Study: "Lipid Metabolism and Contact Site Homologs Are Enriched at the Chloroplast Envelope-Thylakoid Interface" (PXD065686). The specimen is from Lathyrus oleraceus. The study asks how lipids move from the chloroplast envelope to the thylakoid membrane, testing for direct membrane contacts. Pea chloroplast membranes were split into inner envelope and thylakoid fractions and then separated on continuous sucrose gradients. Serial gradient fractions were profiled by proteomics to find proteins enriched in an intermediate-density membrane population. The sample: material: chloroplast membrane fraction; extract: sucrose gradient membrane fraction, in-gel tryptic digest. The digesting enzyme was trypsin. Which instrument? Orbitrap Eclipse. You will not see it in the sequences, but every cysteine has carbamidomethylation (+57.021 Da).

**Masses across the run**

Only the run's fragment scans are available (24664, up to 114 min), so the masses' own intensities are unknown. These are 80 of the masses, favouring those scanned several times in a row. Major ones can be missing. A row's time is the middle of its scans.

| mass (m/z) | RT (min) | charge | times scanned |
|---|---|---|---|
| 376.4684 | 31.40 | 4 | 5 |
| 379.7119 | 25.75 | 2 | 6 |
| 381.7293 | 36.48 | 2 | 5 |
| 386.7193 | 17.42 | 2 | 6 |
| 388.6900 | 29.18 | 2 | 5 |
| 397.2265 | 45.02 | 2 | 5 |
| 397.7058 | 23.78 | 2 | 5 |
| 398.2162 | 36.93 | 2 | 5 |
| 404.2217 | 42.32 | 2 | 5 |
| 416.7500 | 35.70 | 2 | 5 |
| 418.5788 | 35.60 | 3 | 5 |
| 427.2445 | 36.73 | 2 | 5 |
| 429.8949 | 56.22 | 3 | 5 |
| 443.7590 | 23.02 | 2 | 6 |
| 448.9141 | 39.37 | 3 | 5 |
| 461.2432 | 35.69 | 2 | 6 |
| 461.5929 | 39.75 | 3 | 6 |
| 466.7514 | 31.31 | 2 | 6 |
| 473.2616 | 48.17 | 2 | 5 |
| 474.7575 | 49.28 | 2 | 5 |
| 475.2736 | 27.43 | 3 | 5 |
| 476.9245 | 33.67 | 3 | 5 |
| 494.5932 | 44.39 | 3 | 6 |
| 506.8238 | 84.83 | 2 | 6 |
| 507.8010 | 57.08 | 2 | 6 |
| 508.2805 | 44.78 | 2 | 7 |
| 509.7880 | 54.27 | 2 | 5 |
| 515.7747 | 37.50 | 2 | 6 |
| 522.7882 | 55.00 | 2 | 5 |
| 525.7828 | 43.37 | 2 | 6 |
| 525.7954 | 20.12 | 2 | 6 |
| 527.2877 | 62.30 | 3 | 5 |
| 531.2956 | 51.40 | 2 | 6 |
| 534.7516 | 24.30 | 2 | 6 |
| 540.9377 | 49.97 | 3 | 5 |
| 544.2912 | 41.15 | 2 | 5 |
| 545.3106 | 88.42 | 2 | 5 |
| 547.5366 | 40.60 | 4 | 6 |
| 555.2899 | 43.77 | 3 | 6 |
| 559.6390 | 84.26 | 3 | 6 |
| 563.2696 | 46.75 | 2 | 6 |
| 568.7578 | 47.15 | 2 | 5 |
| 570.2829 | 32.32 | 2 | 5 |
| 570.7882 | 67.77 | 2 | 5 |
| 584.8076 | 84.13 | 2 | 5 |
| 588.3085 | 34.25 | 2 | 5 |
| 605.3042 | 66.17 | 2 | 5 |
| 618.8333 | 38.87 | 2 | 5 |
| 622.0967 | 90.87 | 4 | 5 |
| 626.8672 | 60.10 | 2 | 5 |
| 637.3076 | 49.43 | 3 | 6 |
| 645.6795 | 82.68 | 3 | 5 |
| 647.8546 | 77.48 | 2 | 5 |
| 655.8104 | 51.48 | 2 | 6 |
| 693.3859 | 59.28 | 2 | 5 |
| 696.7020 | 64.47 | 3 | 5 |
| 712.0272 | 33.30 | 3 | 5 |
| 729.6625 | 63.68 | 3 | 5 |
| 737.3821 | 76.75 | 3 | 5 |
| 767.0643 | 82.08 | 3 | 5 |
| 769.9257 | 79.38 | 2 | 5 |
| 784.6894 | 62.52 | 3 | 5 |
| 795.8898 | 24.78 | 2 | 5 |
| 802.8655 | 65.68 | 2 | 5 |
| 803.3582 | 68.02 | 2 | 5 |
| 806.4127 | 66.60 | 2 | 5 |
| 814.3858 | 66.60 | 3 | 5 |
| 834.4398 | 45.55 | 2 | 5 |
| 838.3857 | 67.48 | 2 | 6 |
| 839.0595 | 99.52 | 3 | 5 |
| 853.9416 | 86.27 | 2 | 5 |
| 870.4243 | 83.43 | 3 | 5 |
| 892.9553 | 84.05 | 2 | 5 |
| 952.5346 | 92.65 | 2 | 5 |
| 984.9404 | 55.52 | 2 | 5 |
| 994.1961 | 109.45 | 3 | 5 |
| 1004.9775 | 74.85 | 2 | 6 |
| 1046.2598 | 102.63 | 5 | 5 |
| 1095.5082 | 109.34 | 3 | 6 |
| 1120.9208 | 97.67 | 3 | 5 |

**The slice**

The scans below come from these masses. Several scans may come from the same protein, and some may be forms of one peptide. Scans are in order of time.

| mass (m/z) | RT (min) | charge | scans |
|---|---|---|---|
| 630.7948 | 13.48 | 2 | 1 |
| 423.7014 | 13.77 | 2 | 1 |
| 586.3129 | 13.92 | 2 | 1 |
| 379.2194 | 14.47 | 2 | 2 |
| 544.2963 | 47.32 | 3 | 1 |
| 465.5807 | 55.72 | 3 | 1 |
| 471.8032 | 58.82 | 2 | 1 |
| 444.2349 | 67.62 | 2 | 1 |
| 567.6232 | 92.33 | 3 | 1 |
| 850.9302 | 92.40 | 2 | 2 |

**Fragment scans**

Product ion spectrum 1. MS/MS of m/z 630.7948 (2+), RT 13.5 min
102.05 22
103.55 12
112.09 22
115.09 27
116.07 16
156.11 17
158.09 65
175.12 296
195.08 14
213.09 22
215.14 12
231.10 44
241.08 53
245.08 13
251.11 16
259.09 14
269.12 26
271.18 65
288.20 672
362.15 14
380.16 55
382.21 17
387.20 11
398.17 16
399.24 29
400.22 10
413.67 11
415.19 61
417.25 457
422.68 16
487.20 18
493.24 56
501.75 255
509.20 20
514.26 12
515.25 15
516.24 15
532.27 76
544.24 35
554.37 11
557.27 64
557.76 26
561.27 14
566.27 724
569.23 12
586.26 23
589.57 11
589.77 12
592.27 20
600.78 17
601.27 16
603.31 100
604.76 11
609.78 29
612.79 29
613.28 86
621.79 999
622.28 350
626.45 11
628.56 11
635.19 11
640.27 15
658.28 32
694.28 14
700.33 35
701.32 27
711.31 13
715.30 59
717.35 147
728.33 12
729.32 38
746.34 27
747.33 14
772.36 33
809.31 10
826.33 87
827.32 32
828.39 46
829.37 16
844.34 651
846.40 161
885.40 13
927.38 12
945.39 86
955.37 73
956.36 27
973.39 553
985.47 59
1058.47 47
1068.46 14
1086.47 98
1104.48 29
Likeliest peptide: EERENADELR
ID confidence: 0.99
Source protein: Ubiquitin thioesterase OTU (KIW84_076762, A0A9D5A1K7)
Fragment matches:
| m/z | ion |
|---|---|
| 175.12 | y1 |
| 288.20 | y2 |
| 417.25 | y3 |
| 532.27 | y4 |
| 603.31 | y5 |
| 717.35 | y6 |
| 846.40 | y7 |
| 501.75 | y8++ |
| 566.27 | y9++ |
| 259.09 | b2 |
| 415.19 | b3 |
| 544.24 | b4 |
| 658.28 | b5 |
| 729.32 | b6 |
| 844.34 | b7 |
| 422.68 | b7++ |
| 973.39 | b8 |
| 487.20 | b8++ |
| 1086.47 | b9 |
| 158.09 | y1-NH3 |
| 271.18 | y2-NH3 |
| 399.24 | y3-H2O |
| 400.22 | y3-NH3 |
| 514.26 | y4-H2O |
| 515.25 | y4-NH3 |
| 700.33 | y6-NH3 |
| 828.39 | y7-H2O |
| 829.37 | y7-NH3 |
| 985.47 | y8-NH3 |
| 493.24 | y8-NH3++ |
| 557.27 | y9-H2O++ |
| 557.76 | y9-NH3++ |
| 241.08 | b2-H2O |
| 398.17 | b3-NH3 |
| 640.27 | b5-H2O |
| 711.31 | b6-H2O |
| 826.33 | b7-H2O |
| 827.32 | b7-NH3 |
| 413.67 | b7-H2O++ |
| 955.37 | b8-H2O |
| 956.36 | b8-NH3 |
| 1068.46 | b9-H2O |
| 102.05 | a1 |
| 231.10 | a2 |
| 387.20 | a3 |
| 516.24 | a4 |
| 701.32 | a6 |
| 945.39 | a8 |
| 1058.47 | a9 |
| 621.79 | precursor-H2O++ |
| 622.28 | precursor-NH3++ |
| 245.08 | internal DE |
| 112.09 | imm R-NH3 |

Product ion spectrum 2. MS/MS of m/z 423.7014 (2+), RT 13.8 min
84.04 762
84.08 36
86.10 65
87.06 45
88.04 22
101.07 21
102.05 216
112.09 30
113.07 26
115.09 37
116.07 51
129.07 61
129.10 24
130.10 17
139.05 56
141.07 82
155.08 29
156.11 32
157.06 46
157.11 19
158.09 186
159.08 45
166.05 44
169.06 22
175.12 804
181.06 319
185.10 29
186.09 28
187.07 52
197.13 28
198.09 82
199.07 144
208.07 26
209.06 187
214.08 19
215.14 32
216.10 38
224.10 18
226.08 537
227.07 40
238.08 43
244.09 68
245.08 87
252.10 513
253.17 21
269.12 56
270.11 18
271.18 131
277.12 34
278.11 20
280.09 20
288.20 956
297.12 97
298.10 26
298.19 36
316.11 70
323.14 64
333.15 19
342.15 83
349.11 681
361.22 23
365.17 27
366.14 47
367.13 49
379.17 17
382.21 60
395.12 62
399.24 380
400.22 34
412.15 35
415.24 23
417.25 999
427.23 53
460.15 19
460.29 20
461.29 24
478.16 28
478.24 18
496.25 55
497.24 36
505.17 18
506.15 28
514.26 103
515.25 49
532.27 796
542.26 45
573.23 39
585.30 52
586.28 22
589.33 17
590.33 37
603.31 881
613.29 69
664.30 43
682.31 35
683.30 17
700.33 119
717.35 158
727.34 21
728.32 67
Compared with scan 1, this peptide measures about 414.19 Da lighter. The peaks in common include that scan's y1, y2, y3, y4, y5 and y6. Moved by the same mass: scan 1's b5 to 244.09 (b2 here).
Likeliest peptide: ENADELR
ID confidence: 0.99
Source protein: Ubiquitin thioesterase OTU (KIW84_076762, A0A9D5A1K7)
Fragment matches:
| m/z | ion |
|---|---|
| 175.12 | y1 |
| 288.20 | y2 |
| 417.25 | y3 |
| 532.27 | y4 |
| 603.31 | y5 |
| 717.35 | y6 |
| 244.09 | b2 |
| 157.11 | y1-H2O |
| 158.09 | y1-NH3 |
| 271.18 | y2-NH3 |
| 399.24 | y3-H2O |
| 400.22 | y3-NH3 |
| 514.26 | y4-H2O |
| 515.25 | y4-NH3 |
| 585.30 | y5-H2O |
| 586.28 | y5-NH3 |
| 700.33 | y6-NH3 |
| 226.08 | b2-H2O |
| 227.07 | b2-NH3 |
| 297.12 | b3-H2O |
| 298.10 | b3-NH3 |
| 412.15 | b4-H2O |
| 102.05 | a1 |
| 216.10 | a2 |
| 159.08 | internal AD-CO |
| 186.09 | internal NA |
| 187.07 | internal AD |
| 245.08 | internal DE |
| 316.11 | internal ADE |
| 84.04 | imm E-H2O |
| 86.10 | imm L/I |
| 87.06 | imm N |
| 88.04 | imm D |
| 112.09 | imm R-NH3 |

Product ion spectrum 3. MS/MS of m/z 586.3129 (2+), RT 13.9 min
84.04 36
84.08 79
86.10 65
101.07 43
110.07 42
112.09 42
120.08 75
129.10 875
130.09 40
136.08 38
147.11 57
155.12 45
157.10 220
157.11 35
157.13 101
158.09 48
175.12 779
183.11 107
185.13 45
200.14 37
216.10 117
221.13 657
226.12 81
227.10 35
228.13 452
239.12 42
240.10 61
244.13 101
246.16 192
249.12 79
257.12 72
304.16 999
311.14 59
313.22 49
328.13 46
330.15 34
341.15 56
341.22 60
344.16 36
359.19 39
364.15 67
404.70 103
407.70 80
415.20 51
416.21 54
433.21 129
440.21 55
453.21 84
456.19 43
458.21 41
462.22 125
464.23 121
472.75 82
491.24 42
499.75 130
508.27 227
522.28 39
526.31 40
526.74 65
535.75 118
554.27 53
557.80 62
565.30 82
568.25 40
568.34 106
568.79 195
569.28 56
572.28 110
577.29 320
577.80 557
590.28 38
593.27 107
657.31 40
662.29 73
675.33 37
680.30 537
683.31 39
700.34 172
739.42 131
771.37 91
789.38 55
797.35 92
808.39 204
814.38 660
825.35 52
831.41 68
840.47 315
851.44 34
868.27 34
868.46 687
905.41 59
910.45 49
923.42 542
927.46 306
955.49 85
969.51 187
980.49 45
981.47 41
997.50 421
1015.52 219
Likeliest peptide: GVALNQREER
ID confidence: 0.99
Source protein: Ubiquitin thioesterase OTU (KIW84_076762, A0A9D5A1K7)
Fragment matches:
| m/z | ion |
|---|---|
| 175.12 | y1 |
| 304.16 | y2 |
| 433.21 | y3 |
| 359.19 | y5++ |
| 831.41 | y6 |
| 416.21 | y6++ |
| 472.75 | y7++ |
| 1015.52 | y8 |
| 508.27 | y8++ |
| 557.80 | y9++ |
| 157.10 | b2 |
| 228.13 | b3 |
| 341.22 | b4 |
| 739.42 | b7 |
| 868.46 | b8 |
| 997.50 | b9 |
| 157.11 | y1-H2O |
| 158.09 | y1-NH3 |
| 415.20 | y3-H2O |
| 572.28 | y4-NH3 |
| 700.34 | y5-NH3 |
| 814.38 | y6-NH3 |
| 407.70 | y6-NH3++ |
| 927.46 | y7-NH3 |
| 464.23 | y7-NH3++ |
| 499.75 | y8-NH3++ |
| 565.30 | b6-H2O |
| 851.44 | b8-NH3 |
| 980.49 | b9-NH3 |
| 129.10 | a2 |
| 200.14 | a3 |
| 313.22 | a4 |
| 840.47 | a8 |
| 969.51 | a9 |
| 577.80 | precursor-NH3++ |
| 157.13 | internal AL-CO |
| 185.13 | internal AL |
| 84.04 | imm E-H2O |
| 86.10 | imm L/I |
| 101.07 | imm Q |
| 112.09 | imm R-NH3 |

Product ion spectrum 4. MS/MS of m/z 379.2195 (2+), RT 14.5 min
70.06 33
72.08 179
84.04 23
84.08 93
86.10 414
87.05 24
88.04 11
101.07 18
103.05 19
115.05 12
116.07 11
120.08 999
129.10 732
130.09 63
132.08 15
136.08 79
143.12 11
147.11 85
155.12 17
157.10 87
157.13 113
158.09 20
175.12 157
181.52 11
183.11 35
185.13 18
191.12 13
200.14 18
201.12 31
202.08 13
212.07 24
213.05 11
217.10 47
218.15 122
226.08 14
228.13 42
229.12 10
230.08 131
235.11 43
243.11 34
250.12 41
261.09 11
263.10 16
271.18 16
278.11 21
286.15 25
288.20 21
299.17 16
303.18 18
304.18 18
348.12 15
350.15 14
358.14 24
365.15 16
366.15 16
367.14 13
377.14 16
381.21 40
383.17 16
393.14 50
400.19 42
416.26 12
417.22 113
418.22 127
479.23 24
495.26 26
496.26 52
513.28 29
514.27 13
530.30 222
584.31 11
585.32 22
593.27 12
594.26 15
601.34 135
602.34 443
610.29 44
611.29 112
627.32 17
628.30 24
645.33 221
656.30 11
Relative to scan 3, this peptide measures about 414.19 Da lighter. Recurring here: scan 3's b2, b3 and y1. Moved by the same mass: that scan's y6 to 417.22 (y3 here), y8 to 601.34 (y5 here).
Likeliest peptide: GVALNQR
ID confidence: 0.98
Source protein: Ubiquitin thioesterase OTU (KIW84_076762, A0A9D5A1K7)
Fragment matches:
| m/z | ion |
|---|---|
| 175.12 | y1 |
| 303.18 | y2 |
| 417.22 | y3 |
| 530.30 | y4 |
| 601.34 | y5 |
| 157.10 | b2 |
| 228.13 | b3 |
| 158.09 | y1-NH3 |
| 286.15 | y2-NH3 |
| 400.19 | y3-NH3 |
| 513.28 | y4-NH3 |
| 584.31 | y5-NH3 |
| 129.10 | a2 |
| 200.14 | a3 |
| 299.17 | internal ALN |
| 72.08 | imm V |
| 84.04 | imm Q-NH3 |
| 86.10 | imm L/I |
| 87.05 | imm N |
| 101.07 | imm Q |

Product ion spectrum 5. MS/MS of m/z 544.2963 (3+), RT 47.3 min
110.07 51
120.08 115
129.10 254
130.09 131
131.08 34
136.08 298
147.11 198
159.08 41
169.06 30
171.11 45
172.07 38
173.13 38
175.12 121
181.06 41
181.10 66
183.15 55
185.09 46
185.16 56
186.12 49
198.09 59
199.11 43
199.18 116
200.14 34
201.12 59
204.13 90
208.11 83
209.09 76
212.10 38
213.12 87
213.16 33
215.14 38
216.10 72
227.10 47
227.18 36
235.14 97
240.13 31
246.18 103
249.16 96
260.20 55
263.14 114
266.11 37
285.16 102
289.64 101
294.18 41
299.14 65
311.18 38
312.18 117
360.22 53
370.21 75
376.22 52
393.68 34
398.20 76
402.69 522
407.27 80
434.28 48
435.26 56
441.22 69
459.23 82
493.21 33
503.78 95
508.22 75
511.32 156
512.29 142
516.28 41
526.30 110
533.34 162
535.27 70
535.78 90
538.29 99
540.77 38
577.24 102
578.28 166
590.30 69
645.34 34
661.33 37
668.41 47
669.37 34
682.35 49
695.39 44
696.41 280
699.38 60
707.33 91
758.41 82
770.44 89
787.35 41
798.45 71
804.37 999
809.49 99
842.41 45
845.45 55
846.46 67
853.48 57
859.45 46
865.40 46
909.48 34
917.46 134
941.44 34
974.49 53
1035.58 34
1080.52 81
Likeliest peptide: QPIIVYIPEHEHR
ID confidence: 0.99
Source protein: Ubiquitin thioesterase OTU (KIW84_076762, A0A9D5A1K7)
Fragment matches:
| m/z | ion |
|---|---|
| 175.12 | y1 |
| 312.18 | y2 |
| 441.22 | y3 |
| 578.28 | y4 |
| 289.64 | y4++ |
| 707.33 | y5 |
| 804.37 | y6 |
| 402.69 | y6++ |
| 917.46 | y7 |
| 459.23 | y7++ |
| 1080.52 | y8 |
| 540.77 | y8++ |
| 590.30 | y9++ |
| 787.35 | y6-NH3 |
| 393.68 | y6-H2O++ |
| 208.11 | b2-H2O |
| 209.09 | b2-NH3 |
| 434.28 | b4-H2O |
| 435.26 | b4-NH3 |
| 533.34 | b5-H2O |
| 696.41 | b6-H2O |
| 809.49 | b7-H2O |
| 1035.58 | b9-H2O |
| 538.29 | precursor-H2O+++ |
| 185.16 | internal IV-CO |
| 199.11 | internal PE-CO |
| 199.18 | internal II-CO |
| 213.16 | internal IV |
| 227.10 | internal PE |
| 227.18 | internal II |
| 235.14 | internal VY-CO |
| 263.14 | internal VY |
| 376.22 | internal IVY |
| 493.21 | internal PEHE |
| 110.07 | imm H |
| 136.08 | imm Y |

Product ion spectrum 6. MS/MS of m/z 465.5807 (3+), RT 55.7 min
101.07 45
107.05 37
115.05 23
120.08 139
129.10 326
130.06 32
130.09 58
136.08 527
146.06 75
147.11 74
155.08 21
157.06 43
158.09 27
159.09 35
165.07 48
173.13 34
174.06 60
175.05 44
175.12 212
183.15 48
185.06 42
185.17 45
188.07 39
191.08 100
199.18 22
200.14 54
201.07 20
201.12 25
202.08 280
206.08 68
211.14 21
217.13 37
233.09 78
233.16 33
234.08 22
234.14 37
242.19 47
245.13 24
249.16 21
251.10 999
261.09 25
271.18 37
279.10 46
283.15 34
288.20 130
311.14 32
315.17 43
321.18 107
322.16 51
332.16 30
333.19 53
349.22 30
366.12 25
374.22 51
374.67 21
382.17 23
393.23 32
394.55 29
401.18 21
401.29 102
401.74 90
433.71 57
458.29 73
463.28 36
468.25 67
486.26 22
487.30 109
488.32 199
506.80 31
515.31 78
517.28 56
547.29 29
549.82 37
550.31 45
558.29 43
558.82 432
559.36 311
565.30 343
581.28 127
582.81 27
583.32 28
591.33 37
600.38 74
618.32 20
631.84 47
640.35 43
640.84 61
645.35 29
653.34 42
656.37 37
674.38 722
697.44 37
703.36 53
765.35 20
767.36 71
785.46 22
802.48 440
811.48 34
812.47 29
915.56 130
Likeliest peptide: DYSNLKDASLLR
ID confidence: 0.99
Source protein: Cytochrome P450 97B1, chloroplastic (CYP97B1, Q43078)
Fragment matches:
| m/z | ion |
|---|---|
| 175.12 | y1 |
| 288.20 | y2 |
| 401.29 | y3 |
| 488.32 | y4 |
| 559.36 | y5 |
| 674.38 | y6 |
| 802.48 | y7 |
| 401.74 | y7++ |
| 915.56 | y8 |
| 458.29 | y8++ |
| 515.31 | y9++ |
| 558.82 | y10++ |
| 640.35 | y11++ |
| 279.10 | b2 |
| 158.09 | y1-NH3 |
| 271.18 | y2-NH3 |
| 656.37 | y6-H2O |
| 785.46 | y7-NH3 |
| 393.23 | y7-NH3++ |
| 506.80 | y9-NH3++ |
| 549.82 | y10-H2O++ |
| 550.31 | y10-NH3++ |
| 631.84 | y11-NH3++ |
| 261.09 | b2-H2O |
| 251.10 | a2 |
| 173.13 | internal SL-CO |
| 201.12 | internal SL |
| 202.08 | internal SN |
| 242.19 | internal LK |
| 315.17 | internal SNL |
| 136.08 | imm Y |

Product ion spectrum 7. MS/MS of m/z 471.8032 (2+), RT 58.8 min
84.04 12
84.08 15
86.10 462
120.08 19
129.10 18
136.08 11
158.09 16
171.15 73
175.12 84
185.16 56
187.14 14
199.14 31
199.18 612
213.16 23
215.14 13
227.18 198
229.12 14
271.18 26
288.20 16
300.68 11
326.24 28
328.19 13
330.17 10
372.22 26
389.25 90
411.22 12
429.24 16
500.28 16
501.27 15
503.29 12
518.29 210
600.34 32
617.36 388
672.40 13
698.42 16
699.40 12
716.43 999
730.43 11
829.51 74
Likeliest peptide: LIVVETLR
ID confidence: 0.99
Source protein: Cytochrome P450 97B1, chloroplastic (CYP97B1, Q43078)
Fragment matches:
| m/z | ion |
|---|---|
| 175.12 | y1 |
| 288.20 | y2 |
| 389.25 | y3 |
| 518.29 | y4 |
| 617.36 | y5 |
| 716.43 | y6 |
| 829.51 | y7 |
| 227.18 | b2 |
| 326.24 | b3 |
| 158.09 | y1-NH3 |
| 271.18 | y2-NH3 |
| 372.22 | y3-NH3 |
| 500.28 | y4-H2O |
| 501.27 | y4-NH3 |
| 698.42 | y6-H2O |
| 699.40 | y6-NH3 |
| 199.18 | a2 |
| 171.15 | internal VV-CO |
| 185.16 | internal IV-CO |
| 187.14 | internal TL-CO |
| 199.14 | internal VV |
| 213.16 | internal IV |
| 215.14 | internal TL |
| 229.12 | internal VE |
| 328.19 | internal VVE |
| 330.17 | internal VET |
| 429.24 | internal VVET |
| 84.04 | imm E-H2O |
| 86.10 | imm L/I |

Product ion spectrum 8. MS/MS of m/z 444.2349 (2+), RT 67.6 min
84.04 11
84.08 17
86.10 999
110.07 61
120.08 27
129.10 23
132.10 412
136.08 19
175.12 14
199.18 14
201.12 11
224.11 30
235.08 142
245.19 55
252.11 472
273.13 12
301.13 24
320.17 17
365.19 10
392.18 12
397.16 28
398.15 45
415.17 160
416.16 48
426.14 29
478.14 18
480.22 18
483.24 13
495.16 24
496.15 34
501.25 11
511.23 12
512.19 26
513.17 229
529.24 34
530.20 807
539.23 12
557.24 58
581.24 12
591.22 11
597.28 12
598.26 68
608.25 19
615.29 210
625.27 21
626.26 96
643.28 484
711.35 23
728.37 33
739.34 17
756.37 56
Likeliest peptide: NHYDLLL
ID confidence: 0.99
Source protein: Ubiquitin thioesterase OTU (KIW84_076762, A0A9D5A1K7)
Fragment matches:
| m/z | ion |
|---|---|
| 132.10 | y1 |
| 245.19 | y2 |
| 252.11 | b2 |
| 415.17 | b3 |
| 530.20 | b4 |
| 643.28 | b5 |
| 756.37 | b6 |
| 235.08 | b2-NH3 |
| 397.16 | b3-H2O |
| 398.15 | b3-NH3 |
| 512.19 | b4-H2O |
| 513.17 | b4-NH3 |
| 625.27 | b5-H2O |
| 626.26 | b5-NH3 |
| 739.34 | b6-NH3 |
| 224.11 | a2 |
| 615.29 | a5 |
| 728.37 | a6 |
| 273.13 | internal HY-CO |
| 301.13 | internal HY |
| 392.18 | internal YDL |
| 416.16 | internal HYD |
| 529.24 | internal HYDL |
| 86.10 | imm L/I |
| 110.07 | imm H |
| 136.08 | imm Y |

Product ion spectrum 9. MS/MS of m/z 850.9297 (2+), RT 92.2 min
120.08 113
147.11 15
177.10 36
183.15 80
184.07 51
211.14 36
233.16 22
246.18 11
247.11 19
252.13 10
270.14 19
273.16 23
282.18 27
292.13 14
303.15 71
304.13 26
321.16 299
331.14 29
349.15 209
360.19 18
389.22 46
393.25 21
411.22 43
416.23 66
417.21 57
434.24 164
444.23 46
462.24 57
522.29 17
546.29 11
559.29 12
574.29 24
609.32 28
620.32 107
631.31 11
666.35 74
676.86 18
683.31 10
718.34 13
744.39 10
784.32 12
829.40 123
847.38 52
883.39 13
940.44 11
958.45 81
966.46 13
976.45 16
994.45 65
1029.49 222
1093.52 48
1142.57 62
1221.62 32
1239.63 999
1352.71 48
Likeliest peptide: GSGFIPIAEYGSEFVK
ID confidence: 0.99
Source protein: Ubiquitin thioesterase OTU (KIW84_076762, A0A9D5A1K7)
Fragment matches:
| m/z | ion |
|---|---|
| 147.11 | y1 |
| 246.18 | y2 |
| 393.25 | y3 |
| 522.29 | y4 |
| 609.32 | y5 |
| 666.35 | y6 |
| 829.40 | y7 |
| 958.45 | y8 |
| 1029.49 | y9 |
| 1142.57 | y10 |
| 1239.63 | y11 |
| 620.32 | y11++ |
| 1352.71 | y12 |
| 676.86 | y12++ |
| 349.15 | b4 |
| 462.24 | b5 |
| 559.29 | b6 |
| 940.44 | y8-H2O |
| 1221.62 | y11-H2O |
| 184.07 | b3-H2O |
| 331.14 | b4-H2O |
| 444.23 | b5-H2O |
| 321.16 | a4 |
| 434.24 | a5 |
| 183.15 | internal IP-CO |
| 211.14 | internal IP |
| 282.18 | internal PIA |
| 292.13 | internal SGF |
| 411.22 | internal PIAE |
| 574.29 | internal PIAEY |
| 631.31 | internal PIAEYG |
| 120.08 | imm F |

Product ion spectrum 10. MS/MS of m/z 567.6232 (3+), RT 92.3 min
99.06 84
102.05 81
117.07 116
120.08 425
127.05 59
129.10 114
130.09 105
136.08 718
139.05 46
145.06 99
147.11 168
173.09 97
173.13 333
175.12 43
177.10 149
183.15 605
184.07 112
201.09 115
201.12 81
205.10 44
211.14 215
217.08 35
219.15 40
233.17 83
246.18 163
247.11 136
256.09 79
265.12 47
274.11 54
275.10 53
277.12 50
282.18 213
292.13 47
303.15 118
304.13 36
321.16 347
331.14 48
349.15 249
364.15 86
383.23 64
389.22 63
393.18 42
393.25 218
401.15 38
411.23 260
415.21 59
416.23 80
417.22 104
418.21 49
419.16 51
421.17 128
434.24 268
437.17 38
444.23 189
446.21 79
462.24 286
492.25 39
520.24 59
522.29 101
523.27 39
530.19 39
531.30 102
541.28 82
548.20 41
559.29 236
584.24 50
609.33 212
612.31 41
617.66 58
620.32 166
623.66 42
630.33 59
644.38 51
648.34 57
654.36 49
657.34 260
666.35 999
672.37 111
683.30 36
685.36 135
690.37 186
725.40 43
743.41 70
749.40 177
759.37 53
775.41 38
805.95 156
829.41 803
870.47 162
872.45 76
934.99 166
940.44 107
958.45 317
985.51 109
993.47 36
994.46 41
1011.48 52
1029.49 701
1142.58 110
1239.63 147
The same neutral mass as scan 9, in a different charge state and at about the same time. Recurring here: scan 9's y5, y6, y7, y8, y9, y10, y11 and y11++.
Likeliest peptide: GSGFIPIAEYGSEFVK
ID confidence: 0.99
Source protein: Ubiquitin thioesterase OTU (KIW84_076762, A0A9D5A1K7)
Fragment matches:
| m/z | ion |
|---|---|
| 147.11 | y1 |
| 246.18 | y2 |
| 393.25 | y3 |
| 522.29 | y4 |
| 609.33 | y5 |
| 666.35 | y6 |
| 829.41 | y7 |
| 415.21 | y7++ |
| 958.45 | y8 |
| 1029.49 | y9 |
| 1142.58 | y10 |
| 1239.63 | y11 |
| 620.32 | y11++ |
| 145.06 | b2 |
| 349.15 | b4 |
| 462.24 | b5 |
| 559.29 | b6 |
| 672.37 | b7 |
| 743.41 | b8 |
| 872.45 | b9 |
| 129.10 | y1-H2O |
| 130.09 | y1-NH3 |
| 648.34 | y6-H2O |
| 940.44 | y8-H2O |
| 1011.48 | y9-H2O |
| 127.05 | b2-H2O |
| 184.07 | b3-H2O |
| 331.14 | b4-H2O |
| 444.23 | b5-H2O |
| 541.28 | b6-H2O |
| 654.36 | b7-H2O |
| 725.40 | b8-H2O |
| 117.07 | a2 |
| 321.16 | a4 |
| 434.24 | a5 |
| 531.30 | a6 |
| 644.38 | a7 |
| 173.09 | internal AE-CO |
| 177.10 | internal GF-CO |
| 183.15 | internal IP-CO |
| 201.09 | internal AE |
| 205.10 | internal GF |
| 211.14 | internal IP |
| 217.08 | internal SE |
| 256.09 | internal GSE-H2O |
| 274.11 | internal GSE |
| 277.12 | internal EF |
| 282.18 | internal PIA |
| 292.13 | internal SGF |
| 364.15 | internal AEY |
| 411.23 | internal PIAE |
| 421.17 | internal AEYG |
| 437.17 | internal EYGS |
| 102.05 | imm E |
| 120.08 | imm F |
| 136.08 | imm Y |

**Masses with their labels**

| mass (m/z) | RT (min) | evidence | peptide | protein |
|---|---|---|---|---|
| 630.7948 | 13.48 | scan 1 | EERENADELR | Ubiquitin thioesterase OTU (A0A9D5A1K7) |
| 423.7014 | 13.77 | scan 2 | ENADELR | Ubiquitin thioesterase OTU (A0A9D5A1K7) |
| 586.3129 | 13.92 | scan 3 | GVALNQREER | Ubiquitin thioesterase OTU (A0A9D5A1K7) |
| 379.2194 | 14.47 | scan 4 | GVALNQR | Ubiquitin thioesterase OTU (A0A9D5A1K7) |
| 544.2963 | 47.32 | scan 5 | QPIIVYIPEHEHR | Ubiquitin thioesterase OTU (A0A9D5A1K7) |
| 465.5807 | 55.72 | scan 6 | DYSNLKDASLLR | CYP97B1 |
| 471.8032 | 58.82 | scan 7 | LIVVETLR | CYP97B1 |
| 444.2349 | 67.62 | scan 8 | NHYDLLL | Ubiquitin thioesterase OTU (A0A9D5A1K7) |
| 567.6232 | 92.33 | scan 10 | GSGFIPIAEYGSEFVK | Ubiquitin thioesterase OTU (A0A9D5A1K7) |
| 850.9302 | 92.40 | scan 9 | GSGFIPIAEYGSEFVK | Ubiquitin thioesterase OTU (A0A9D5A1K7) |

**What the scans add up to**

- Scans 1, 2, 3, 4, 5, 8, 9 and 10: 7 peptides of Ubiquitin thioesterase OTU (KIW84_076762, A0A9D5A1K7). These scans cover residues 99-115, 173-185, 190-205 and 220-226 of its 226 residues.
- Scans 6 and 7: 2 peptides of Cytochrome P450 97B1, chloroplastic (CYP97B1, Q43078). These scans cover residues 326-337 and 414-421 of its 552 residues.